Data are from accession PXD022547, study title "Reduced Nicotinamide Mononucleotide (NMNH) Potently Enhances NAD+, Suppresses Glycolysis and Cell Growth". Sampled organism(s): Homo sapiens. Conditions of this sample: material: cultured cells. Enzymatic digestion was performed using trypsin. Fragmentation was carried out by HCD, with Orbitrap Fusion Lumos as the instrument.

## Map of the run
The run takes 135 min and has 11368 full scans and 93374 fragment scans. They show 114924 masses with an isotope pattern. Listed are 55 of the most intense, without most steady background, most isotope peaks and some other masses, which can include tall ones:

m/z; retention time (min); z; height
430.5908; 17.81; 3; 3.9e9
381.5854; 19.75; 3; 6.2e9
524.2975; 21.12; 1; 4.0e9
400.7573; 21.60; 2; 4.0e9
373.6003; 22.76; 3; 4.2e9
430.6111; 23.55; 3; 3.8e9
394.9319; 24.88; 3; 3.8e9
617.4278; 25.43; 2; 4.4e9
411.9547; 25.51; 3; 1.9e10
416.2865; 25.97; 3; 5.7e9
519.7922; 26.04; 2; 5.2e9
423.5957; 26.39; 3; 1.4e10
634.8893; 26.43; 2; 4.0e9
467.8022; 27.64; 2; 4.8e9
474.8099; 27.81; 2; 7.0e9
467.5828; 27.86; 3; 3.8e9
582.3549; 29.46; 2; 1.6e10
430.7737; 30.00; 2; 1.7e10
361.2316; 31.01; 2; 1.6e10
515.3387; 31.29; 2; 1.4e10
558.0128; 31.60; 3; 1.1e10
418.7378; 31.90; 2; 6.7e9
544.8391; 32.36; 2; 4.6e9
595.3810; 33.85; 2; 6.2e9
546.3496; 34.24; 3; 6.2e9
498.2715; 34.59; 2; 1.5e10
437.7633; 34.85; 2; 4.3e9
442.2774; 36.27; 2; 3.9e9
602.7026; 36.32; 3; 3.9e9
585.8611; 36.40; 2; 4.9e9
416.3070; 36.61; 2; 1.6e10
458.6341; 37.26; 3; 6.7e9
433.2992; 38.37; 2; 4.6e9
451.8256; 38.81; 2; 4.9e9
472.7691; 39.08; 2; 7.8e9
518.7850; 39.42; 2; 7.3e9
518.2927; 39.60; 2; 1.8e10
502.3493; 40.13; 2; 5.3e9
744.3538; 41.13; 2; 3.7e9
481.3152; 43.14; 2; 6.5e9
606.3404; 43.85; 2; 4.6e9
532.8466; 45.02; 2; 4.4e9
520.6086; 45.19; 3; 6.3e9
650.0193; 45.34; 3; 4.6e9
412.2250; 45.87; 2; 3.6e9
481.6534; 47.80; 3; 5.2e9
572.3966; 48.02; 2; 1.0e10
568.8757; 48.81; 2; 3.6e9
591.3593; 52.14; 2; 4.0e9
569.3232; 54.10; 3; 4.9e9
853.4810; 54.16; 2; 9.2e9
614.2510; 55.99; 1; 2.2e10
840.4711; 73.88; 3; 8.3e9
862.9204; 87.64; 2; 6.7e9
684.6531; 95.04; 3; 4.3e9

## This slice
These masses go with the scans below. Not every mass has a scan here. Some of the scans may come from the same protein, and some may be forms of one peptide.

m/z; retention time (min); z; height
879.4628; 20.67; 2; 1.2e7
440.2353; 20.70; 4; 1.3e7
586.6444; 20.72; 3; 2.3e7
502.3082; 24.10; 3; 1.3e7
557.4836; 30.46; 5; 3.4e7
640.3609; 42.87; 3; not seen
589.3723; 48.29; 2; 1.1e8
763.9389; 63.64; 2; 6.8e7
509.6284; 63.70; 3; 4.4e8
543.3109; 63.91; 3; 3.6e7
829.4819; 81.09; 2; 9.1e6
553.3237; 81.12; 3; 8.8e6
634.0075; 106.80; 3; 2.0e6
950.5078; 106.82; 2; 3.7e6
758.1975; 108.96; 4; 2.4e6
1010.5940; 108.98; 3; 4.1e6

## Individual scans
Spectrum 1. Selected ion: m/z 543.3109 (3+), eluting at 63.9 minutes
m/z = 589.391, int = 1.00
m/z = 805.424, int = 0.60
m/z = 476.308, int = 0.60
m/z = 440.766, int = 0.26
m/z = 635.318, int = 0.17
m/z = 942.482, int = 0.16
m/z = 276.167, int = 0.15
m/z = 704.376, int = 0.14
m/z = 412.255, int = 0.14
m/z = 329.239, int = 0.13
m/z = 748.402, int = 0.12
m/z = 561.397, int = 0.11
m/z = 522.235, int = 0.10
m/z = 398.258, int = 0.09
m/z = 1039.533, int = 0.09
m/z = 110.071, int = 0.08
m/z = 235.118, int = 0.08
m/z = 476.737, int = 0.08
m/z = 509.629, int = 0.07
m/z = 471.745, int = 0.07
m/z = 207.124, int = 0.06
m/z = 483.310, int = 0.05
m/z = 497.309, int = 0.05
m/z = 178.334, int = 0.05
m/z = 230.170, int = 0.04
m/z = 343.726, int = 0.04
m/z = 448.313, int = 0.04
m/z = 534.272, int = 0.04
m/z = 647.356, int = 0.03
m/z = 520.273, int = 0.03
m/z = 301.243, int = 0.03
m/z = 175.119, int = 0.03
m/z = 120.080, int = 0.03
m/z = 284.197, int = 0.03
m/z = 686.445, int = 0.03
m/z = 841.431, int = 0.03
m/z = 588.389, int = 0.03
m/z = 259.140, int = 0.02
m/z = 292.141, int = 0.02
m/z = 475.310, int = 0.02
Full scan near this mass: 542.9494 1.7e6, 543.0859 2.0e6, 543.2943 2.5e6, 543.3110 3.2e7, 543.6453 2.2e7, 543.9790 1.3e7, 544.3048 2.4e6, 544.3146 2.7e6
Top candidate: (+229.16)-VFIPHGLIMDRT - high
Source protein: Hypoxanthine-guanine phosphoribosyltransferase (HPRT1, P00492)
Labelled peaks: 110.071 [H immonium]; 120.080 [F immonium]; 207.124 [internal-PH-CO]; 230.170 [intact tag]; 235.118 [internal-PH]; 259.140 [y2-NH3+]; 276.167 [y2+]; 284.197 [internal-GLI]; 292.141 [internal-PHG]; 301.243 [a1+]; 329.239 [b1+]; 412.255 [b5++]; 440.766 [b6++]; 448.313 [a2+]; 471.745 [y8++]; 476.308 [b2+]; 497.309 [b7++]; 520.273 [y9++]; 522.235 [y4+]; 561.397 [a3+]; 589.391 [b3+]; 635.318 [y5+]; 686.445 [b4+]; 748.402 [y6+]; 805.424 [y7+]; 942.482 [y8+]; 1039.533 [y9+]

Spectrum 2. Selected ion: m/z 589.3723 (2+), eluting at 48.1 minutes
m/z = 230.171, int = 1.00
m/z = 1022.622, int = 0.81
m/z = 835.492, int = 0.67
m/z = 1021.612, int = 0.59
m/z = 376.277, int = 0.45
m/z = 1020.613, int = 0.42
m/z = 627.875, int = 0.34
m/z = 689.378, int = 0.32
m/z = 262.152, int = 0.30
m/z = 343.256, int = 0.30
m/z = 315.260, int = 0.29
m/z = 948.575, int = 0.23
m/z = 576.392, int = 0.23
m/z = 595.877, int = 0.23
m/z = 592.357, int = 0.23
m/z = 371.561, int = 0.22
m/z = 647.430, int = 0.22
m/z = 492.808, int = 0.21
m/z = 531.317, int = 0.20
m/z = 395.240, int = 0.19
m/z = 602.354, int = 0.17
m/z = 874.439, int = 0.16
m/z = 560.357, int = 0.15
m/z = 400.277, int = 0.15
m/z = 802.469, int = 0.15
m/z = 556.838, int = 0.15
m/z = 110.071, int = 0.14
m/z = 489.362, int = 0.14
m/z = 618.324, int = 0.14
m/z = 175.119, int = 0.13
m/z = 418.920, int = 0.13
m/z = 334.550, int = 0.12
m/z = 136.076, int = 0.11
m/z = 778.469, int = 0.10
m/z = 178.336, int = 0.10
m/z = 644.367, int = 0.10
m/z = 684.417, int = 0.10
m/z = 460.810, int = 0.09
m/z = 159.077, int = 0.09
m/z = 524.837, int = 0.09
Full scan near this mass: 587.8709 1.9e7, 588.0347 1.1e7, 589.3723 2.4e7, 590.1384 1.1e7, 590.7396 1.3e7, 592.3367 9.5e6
Top candidate: (+229.16)-IGMASIK(+229.16) - high
Source protein: Long-chain fatty acid transport protein 2 (SLC27A2, O14975)
Labelled peaks: 230.171 [intact tag]; 315.260 [a1+]; 343.256 [b1+]; 376.277 [y1+]; 400.277 [b2+]; 489.362 [y2+]; 531.317 [b3+]; 576.392 [y3+]; 602.354 [b4+]; 647.430 [y4+]; 778.469 [y5+]; 802.469 [b6+]; 835.492 [y6+]

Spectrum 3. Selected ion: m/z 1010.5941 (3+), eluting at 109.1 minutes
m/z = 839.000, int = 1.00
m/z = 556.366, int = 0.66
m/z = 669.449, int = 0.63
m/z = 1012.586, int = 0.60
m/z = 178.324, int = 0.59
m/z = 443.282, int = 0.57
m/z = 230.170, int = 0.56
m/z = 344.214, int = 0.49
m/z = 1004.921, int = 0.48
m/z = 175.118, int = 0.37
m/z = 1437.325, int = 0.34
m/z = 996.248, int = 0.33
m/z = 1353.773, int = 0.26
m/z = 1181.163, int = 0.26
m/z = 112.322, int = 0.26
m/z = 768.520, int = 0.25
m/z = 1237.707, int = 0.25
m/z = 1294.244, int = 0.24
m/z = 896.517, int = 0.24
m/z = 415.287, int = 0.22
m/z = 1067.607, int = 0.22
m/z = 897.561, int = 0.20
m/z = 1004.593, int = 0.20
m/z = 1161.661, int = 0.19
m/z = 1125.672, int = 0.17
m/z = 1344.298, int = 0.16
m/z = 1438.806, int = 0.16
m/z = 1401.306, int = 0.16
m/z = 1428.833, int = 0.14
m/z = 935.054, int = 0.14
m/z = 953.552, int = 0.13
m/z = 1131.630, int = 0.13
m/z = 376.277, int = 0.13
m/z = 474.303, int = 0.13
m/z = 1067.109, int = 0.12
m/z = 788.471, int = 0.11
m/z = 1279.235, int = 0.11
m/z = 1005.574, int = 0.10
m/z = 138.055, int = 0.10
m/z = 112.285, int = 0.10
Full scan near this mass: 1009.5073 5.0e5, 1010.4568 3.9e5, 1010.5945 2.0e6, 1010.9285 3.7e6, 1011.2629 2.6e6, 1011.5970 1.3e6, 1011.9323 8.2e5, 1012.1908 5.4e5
Top candidate: (+229.16)-NVLIVEDIIDTGK(+229.16)TMQTLLSLVR - high
Source protein: Hypoxanthine-guanine phosphoribosyltransferase (HPRT1, P00492)
Labelled peaks: 175.118 [y1+]; 230.170 [intact tag]; 344.214 [b1+]; 415.287 [a2+]; 443.282 [b2+]; 474.303 [y4+]; 556.366 [b3+]; 669.449 [b4+]; 768.520 [b5+]; 788.471 [y12++]; 839.000 [y13++]; 896.517 [y14++]; 897.561 [b6+]; 935.054 [b13++]; 1004.593 [parent-H2O+++]; 1004.921 [parent-NH3+++]; 1012.586 [b7+]; 1067.109 [y17++]; 1067.607 [y17++ isotope]; 1125.672 [b8+]; 1131.630 [y18++]; 1161.661 [y10+]; 1181.163 [y19++]; 1237.707 [y20++]; 1294.244 [y21++]; 1353.773 [b10+]

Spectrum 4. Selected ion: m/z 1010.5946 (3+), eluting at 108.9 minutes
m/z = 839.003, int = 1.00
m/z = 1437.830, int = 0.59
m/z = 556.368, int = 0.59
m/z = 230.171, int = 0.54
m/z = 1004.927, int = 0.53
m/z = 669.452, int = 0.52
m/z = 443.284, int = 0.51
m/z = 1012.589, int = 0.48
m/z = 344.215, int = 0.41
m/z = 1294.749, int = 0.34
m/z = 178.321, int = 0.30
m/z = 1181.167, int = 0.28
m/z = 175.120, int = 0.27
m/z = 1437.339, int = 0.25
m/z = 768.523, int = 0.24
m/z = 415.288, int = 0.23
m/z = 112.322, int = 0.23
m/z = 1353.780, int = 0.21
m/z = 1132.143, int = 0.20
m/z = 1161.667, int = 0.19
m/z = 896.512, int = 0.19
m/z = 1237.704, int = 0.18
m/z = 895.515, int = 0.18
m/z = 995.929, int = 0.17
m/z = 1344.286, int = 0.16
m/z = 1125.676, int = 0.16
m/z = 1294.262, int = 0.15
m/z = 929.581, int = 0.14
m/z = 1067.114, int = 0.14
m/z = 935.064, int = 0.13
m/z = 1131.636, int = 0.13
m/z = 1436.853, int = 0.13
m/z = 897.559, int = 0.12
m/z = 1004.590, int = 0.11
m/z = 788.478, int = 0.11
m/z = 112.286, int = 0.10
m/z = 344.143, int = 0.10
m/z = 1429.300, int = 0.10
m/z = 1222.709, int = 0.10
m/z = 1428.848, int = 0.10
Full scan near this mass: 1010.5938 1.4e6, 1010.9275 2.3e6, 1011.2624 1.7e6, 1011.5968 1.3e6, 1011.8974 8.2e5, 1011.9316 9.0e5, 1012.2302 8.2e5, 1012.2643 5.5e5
The same precursor as scan 3 and at about the same time. The peaks in common include scan 3's y12++, y13++, y14++, y17++, y18++, y19++, y20++ and y21++.
Top candidate: (+229.16)-NVLIVEDIIDTGK(+229.16)TMQTLLSLVR - high
Source protein: Hypoxanthine-guanine phosphoribosyltransferase (HPRT1, P00492)
Labelled peaks: 175.120 [y1+]; 230.171 [intact tag]; 344.215 [b1+]; 415.288 [a2+]; 443.284 [b2+]; 556.368 [b3+]; 669.452 [b4+]; 768.523 [b5+]; 788.478 [y12++]; 839.003 [y13++]; 896.512 [y14++]; 897.559 [b6+]; 929.581 [y8+]; 935.064 [b13++]; 1004.590 [parent-H2O+++]; 1004.927 [parent-NH3+++]; 1012.589 [b7+]; 1067.114 [y17++]; 1125.676 [b8+]; 1131.636 [y18++]; 1132.143 [y18++ isotope]; 1161.667 [y10+]; 1181.167 [y19++]; 1237.704 [y20++]; 1294.262 [y21++]; 1353.780 [b10+]

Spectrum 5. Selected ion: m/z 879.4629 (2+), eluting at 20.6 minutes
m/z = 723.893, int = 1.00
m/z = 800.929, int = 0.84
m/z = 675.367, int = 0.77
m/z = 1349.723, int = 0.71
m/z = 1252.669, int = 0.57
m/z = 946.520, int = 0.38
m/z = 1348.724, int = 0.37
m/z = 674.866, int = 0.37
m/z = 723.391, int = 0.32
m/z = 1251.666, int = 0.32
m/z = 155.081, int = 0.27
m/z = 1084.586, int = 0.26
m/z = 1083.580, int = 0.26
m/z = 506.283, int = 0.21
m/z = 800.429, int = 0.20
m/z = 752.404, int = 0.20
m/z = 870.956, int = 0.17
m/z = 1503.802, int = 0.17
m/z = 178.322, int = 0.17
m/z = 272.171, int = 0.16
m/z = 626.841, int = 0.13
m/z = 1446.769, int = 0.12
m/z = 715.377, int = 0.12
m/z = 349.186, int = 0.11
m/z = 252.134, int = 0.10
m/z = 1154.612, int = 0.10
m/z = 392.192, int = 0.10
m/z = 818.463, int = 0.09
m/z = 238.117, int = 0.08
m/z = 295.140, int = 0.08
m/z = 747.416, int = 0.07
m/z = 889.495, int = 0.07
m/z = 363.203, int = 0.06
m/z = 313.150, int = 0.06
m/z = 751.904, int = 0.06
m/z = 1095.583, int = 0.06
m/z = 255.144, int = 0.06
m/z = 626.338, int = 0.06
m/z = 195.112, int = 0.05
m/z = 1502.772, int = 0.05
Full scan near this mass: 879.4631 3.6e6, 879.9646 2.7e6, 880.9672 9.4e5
Top candidate: GTPGPPPAHGAALQPHPR - high
Source protein: Thyroid receptor-interacting protein 6 (TRIP6, Q15654)
Labelled peaks: 155.081 [internal-PG]; 195.112 [internal-PP]; 238.117 [b3-H2O+]; 252.134 [internal-PGP]; 255.144 [y2-NH3+]; 272.171 [y2+]; 295.140 [b4-H2O+]; 313.150 [b4+]; 349.186 [internal-PGPP]; 363.203 [internal-PPPA]; 392.192 [b5-H2O+]; 506.283 [y4+]; 626.338 [y12++]; 674.866 [y13++]; 723.391 [y14++]; 751.904 [y15++]; 800.429 [y16++]; 818.463 [y7+]; 870.956 [parent-NH3++]; 889.495 [y8+]; 946.520 [y9+]; 1083.580 [y10+]; 1084.586 [y10+ isotope]; 1154.612 [y11+]; 1251.666 [y12+]; 1348.724 [y13+]

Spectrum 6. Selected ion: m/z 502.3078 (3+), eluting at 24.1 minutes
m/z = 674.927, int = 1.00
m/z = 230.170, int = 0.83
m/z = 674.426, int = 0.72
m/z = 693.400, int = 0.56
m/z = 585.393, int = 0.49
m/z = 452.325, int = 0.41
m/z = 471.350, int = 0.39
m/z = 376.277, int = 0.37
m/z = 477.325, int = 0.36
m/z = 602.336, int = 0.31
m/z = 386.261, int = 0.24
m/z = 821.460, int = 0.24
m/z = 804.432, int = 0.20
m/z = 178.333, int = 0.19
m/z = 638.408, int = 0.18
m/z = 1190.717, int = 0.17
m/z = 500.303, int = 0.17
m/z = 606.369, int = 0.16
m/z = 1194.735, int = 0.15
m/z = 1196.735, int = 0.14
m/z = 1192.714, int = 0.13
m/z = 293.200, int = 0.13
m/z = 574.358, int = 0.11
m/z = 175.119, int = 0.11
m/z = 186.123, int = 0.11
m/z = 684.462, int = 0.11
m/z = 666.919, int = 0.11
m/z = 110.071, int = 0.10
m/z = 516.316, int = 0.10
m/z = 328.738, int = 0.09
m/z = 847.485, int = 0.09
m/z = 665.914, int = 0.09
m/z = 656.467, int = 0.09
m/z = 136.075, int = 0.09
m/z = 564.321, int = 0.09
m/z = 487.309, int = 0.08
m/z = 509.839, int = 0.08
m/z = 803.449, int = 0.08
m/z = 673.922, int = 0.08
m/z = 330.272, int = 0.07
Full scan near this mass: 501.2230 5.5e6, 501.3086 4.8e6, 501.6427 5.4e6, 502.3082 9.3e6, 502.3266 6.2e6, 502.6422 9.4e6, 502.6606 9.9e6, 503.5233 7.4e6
Top candidate: LK(+229.16)NVQSETK(+229.16) - high
Source protein: Helicase-like transcription factor (HLTF, Q14527)
Labelled peaks: 230.170 [intact tag]; 293.200 [b3++]; 376.277 [y1+]; 471.350 [b2+]; 477.325 [y2+]; 585.393 [b3+]; 606.369 [y3+]; 656.467 [a4+]; 684.462 [b4+]; 693.400 [y4+]; 803.449 [y5-H2O+]; 804.432 [y5-NH3+]; 821.460 [y5+]

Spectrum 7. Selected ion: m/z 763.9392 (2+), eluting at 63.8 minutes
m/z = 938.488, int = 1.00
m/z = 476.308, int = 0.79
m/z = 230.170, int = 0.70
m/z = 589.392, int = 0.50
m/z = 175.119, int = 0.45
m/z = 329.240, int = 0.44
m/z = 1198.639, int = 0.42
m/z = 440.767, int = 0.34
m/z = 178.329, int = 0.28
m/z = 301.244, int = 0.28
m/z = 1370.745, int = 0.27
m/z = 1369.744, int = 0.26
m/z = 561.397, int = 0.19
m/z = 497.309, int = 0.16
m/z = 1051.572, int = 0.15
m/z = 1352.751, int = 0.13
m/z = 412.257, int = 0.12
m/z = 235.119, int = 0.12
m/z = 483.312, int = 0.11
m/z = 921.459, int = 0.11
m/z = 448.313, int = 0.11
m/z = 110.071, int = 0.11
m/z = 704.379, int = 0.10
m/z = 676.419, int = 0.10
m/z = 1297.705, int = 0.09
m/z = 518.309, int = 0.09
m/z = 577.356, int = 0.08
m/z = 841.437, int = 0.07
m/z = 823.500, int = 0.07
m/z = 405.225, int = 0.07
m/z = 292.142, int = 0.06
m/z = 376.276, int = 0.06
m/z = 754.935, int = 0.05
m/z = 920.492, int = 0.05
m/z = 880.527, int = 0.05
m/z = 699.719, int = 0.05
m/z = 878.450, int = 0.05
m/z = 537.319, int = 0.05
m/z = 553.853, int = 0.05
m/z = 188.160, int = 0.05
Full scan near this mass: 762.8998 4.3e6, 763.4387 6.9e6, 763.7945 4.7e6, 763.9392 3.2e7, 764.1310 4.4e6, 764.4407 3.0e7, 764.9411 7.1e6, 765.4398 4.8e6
Relative to scan 1, this peptide measures about 101.05 Da lighter. Recurring here: that scan's b1+, b2+, b3+, b5++, b6++ and b7++. Moved by the same mass: scan 1's y2+ to 175.119 (y1+ here), y7+ to 704.379 (y6+ here), y8+ to 841.437 (y7+ here), y9+ to 938.488 (y8+ here).
Top candidate: (+229.16)-VFIPHGLIMDR - high
Source protein: Hypoxanthine-guanine phosphoribosyltransferase (HPRT1, P00492)
Labelled peaks: 110.071 [H immonium]; 175.119 [y1+]; 230.170 [intact tag]; 235.119 [internal-PH]; 292.142 [internal-PHG]; 301.244 [a1+]; 329.240 [b1+]; 405.225 [internal-IPHG]; 412.257 [b5++]; 440.767 [b6++]; 448.313 [a2+]; 476.308 [b2+]; 497.309 [b7++]; 518.309 [internal-PHGLI]; 553.853 [b8++]; 561.397 [a3+]; 589.392 [b3+]; 704.379 [y6+]; 754.935 [parent-H2O++]; 823.500 [b5+]; 841.437 [y7+]; 880.527 [b6+]; 921.459 [y8-NH3+]; 938.488 [y8+]; 1051.572 [y9+]; 1198.639 [y10+]; 1352.751 [b10+]

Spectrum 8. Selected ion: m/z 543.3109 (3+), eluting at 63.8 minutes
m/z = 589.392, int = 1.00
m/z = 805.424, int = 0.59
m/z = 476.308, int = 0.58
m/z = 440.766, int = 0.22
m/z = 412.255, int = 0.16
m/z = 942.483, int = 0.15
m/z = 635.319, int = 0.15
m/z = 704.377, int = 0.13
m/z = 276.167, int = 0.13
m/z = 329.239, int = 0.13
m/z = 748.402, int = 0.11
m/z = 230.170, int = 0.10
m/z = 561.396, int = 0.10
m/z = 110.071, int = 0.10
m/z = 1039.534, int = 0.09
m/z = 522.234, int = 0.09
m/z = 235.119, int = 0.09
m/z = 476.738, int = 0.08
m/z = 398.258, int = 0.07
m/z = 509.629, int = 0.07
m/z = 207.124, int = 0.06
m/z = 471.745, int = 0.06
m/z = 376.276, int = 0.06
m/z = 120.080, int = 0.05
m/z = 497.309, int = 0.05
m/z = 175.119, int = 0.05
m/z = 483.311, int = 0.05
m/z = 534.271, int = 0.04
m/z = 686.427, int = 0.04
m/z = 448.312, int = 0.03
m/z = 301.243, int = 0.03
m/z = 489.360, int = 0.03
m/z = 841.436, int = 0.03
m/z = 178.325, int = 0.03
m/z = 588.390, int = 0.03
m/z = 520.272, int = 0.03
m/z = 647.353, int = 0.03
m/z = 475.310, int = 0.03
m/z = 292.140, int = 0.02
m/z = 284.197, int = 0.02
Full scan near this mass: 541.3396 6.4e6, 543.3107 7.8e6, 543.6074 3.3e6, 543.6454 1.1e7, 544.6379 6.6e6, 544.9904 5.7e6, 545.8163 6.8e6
Same precursor as scan 1 and at about the same time. Shared peaks include that scan's y4+, y5+, y6+, y7+, y8+, y8++, y9+ and y9++.
Top candidate: (+229.16)-VFIPHGLIMDRT - high
Source protein: Hypoxanthine-guanine phosphoribosyltransferase (HPRT1, P00492)
Labelled peaks: 110.071 [H immonium]; 120.080 [F immonium]; 207.124 [internal-PH-CO]; 230.170 [intact tag]; 235.119 [internal-PH]; 276.167 [y2+]; 284.197 [internal-GLI]; 292.140 [internal-PHG]; 301.243 [a1+]; 329.239 [b1+]; 412.255 [b5++]; 440.766 [b6++]; 448.312 [a2+]; 471.745 [y8++]; 476.308 [b2+]; 497.309 [b7++]; 520.272 [y9++]; 522.234 [y4+]; 561.396 [a3+]; 589.392 [b3+]; 635.319 [y5+]; 748.402 [y6+]; 805.424 [y7+]; 942.483 [y8+]; 1039.534 [y9+]

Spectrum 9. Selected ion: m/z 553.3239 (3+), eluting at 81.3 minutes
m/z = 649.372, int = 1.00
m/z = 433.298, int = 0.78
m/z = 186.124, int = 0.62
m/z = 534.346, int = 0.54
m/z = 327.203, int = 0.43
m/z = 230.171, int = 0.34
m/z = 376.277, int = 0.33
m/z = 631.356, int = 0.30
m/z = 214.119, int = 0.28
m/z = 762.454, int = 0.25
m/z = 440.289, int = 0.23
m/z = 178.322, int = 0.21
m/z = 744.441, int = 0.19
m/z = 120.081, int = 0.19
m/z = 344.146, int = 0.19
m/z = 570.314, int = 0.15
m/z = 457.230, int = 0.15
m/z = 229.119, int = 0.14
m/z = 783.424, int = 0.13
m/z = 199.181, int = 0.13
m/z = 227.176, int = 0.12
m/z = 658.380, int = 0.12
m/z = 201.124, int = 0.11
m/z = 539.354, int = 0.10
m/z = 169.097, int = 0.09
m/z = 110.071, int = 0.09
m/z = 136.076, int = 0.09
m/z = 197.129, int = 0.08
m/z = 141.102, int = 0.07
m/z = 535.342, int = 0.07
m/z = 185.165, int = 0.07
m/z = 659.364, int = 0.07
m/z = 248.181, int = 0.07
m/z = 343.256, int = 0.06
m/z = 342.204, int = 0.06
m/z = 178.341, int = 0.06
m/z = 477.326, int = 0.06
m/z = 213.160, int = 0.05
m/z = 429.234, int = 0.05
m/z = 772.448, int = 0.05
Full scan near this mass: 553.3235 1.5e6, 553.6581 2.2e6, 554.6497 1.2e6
Top candidate: NVLIVEDIIDTGK(+229.16) - high
Source protein: Hypoxanthine-guanine phosphoribosyltransferase (HPRT1, P00492)
Labelled peaks: 185.165 [internal-VL-CO]; 186.124 [a2+]; 199.181 [internal-LI-CO]; 201.124 [internal-VE-CO]; 213.160 [internal-VL]; 214.119 [b2+]; 227.176 [internal-LI]; 229.119 [internal-VE]; 230.171 [intact tag]; 327.203 [b3+]; 342.204 [internal-IVE]; 344.146 [internal-VED]; 376.277 [y1+]; 433.298 [y2+]; 440.289 [b4+]; 457.230 [internal-IVED]; 534.346 [y3+]; 539.354 [b5+]; 631.356 [y4-H2O+]; 649.372 [y4+]; 744.441 [y5-H2O+]; 762.454 [y5+]; 783.424 [b7+]

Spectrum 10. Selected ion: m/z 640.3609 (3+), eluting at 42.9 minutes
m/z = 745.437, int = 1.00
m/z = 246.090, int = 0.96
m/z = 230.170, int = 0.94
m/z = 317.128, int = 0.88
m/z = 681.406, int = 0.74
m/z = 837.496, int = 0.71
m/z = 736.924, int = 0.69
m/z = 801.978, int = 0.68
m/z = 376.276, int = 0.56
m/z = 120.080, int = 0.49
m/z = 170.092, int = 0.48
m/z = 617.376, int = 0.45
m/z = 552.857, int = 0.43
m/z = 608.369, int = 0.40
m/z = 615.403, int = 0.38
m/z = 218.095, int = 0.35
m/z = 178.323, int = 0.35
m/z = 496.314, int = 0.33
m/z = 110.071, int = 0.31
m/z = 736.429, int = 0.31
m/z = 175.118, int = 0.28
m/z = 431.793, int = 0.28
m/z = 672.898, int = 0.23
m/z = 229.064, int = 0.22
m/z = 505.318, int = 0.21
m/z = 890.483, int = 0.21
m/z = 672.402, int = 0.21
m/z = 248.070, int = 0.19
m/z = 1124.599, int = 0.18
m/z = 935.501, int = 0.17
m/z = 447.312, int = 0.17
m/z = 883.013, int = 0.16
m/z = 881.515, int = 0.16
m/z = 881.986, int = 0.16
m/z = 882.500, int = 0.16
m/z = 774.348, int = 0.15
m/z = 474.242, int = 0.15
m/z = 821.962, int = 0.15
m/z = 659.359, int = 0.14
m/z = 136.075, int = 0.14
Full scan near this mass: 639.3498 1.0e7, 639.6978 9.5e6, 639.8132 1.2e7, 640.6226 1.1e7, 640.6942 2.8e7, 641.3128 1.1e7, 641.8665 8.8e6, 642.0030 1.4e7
Top candidate: NMAIQQELEK(+229.16)EK(+229.16) - high
Source protein: STAM-binding protein (STAMBP, O95630)
Labelled peaks: 218.095 [a2+]; 229.064 [b2-NH3+]; 230.170 [intact tag]; 246.090 [b2+]; 317.128 [b3+]; 376.276 [y1+]; 431.793 [y3++]; 496.314 [y4++]; 505.318 [y2+]; 552.857 [y5++]; 608.369 [y6-H2O++]; 617.376 [y6++]; 672.402 [y7-H2O++]; 672.898 [y7-NH3++]; 681.406 [y7++]; 736.429 [y8-H2O++]; 736.924 [y8-NH3++]; 745.437 [y8++]; 801.978 [y9++]; 837.496 [y10++]

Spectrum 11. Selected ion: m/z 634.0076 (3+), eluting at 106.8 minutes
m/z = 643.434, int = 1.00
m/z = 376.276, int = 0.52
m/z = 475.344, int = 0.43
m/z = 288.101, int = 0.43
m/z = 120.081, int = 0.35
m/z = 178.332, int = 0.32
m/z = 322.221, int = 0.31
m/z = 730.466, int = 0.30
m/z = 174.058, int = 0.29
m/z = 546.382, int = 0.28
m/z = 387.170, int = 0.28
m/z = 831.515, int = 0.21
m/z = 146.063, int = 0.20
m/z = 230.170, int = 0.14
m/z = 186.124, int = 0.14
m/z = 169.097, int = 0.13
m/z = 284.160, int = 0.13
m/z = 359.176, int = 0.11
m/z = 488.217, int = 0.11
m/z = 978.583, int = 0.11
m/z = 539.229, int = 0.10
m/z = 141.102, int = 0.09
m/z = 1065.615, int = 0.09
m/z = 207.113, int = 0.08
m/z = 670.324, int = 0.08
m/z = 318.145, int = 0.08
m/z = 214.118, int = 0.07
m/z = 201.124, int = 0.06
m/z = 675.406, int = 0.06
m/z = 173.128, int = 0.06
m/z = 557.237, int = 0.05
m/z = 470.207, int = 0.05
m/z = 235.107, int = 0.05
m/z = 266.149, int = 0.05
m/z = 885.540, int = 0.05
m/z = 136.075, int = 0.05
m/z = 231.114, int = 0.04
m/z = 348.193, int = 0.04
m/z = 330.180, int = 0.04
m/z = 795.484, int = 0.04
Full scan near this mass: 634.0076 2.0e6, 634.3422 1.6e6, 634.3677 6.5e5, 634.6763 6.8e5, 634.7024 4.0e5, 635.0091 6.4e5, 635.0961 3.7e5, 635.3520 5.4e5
Top candidate: (+42.01)-MNVTSLFSFTSPAVK(+229.16) - high
Source protein: Mothers against decapentaplegic homolog 1 (SMAD1, Q15797)
Labelled peaks: 120.081 [F immonium]; 141.102 [internal-PA-CO]; 146.063 [a1+]; 169.097 [internal-PA]; 173.128 [internal-VT-CO]; 174.058 [b1+]; 186.124 [internal-NV-CO]; 201.124 [internal-VT]; 207.113 [internal-FS-CO]; 214.118 [internal-NV]; 230.170 [intact tag]; 235.107 [internal-FS]; 288.101 [b2+]; 322.221 [y4++]; 330.180 [internal-SLF-H2O]; 348.193 [internal-SLF]; 359.176 [a3+]; 376.276 [y1+]; 387.170 [b3+]; 470.207 [b4-H2O+]; 475.344 [y2+]; 488.217 [b4+]; 546.382 [y3+]; 557.237 [b5-H2O+]; 643.434 [y4+]; 670.324 [b6-H2O+]; 730.466 [y5+]; 831.515 [y6+]; 978.583 [y7+]; 1065.615 [y8+]

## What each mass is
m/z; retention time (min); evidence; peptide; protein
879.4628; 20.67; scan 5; GTPGPPPAHGAALQPHPR; TRIP6
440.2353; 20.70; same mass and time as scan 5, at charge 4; GTPGPPPAHGAALQPHPR; TRIP6
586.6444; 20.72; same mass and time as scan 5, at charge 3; GTPGPPPAHGAALQPHPR; TRIP6
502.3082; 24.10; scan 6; LK(+229.16)NVQSETK(+229.16); HLTF
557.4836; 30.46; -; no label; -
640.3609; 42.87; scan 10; NMAIQQELEK(+229.16)EK(+229.16); STAMBP
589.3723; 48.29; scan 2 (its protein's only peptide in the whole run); (+229.16)-IGMASIK(+229.16); SLC27A2 (rests on one peptide)
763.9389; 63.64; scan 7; (+229.16)-VFIPHGLIMDR; HPRT1
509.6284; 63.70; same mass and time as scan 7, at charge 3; (+229.16)-VFIPHGLIMDR; HPRT1
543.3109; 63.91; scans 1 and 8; (+229.16)-VFIPHGLIMDRT; HPRT1
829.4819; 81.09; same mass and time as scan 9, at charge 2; NVLIVEDIIDTGK(+229.16); HPRT1
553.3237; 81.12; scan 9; NVLIVEDIIDTGK(+229.16); HPRT1
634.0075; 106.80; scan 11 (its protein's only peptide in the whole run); (+42.01)-MNVTSLFSFTSPAVK(+229.16); SMAD1 (rests on one peptide)
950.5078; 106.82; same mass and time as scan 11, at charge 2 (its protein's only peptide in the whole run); (+42.01)-MNVTSLFSFTSPAVK(+229.16); SMAD1 (rests on one peptide)
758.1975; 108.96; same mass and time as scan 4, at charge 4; (+229.16)-NVLIVEDIIDTGK(+229.16)TMQTLLSLVR; HPRT1
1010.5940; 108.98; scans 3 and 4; (+229.16)-NVLIVEDIIDTGK(+229.16)TMQTLLSLVR; HPRT1

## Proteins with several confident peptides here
- Scans 1, 3, 4, 7, 8 and 9: 4 peptides of Hypoxanthine-guanine phosphoribosyltransferase (HPRT1, P00492). These scans cover residues 35-46 and 129-151 of its 218 residues.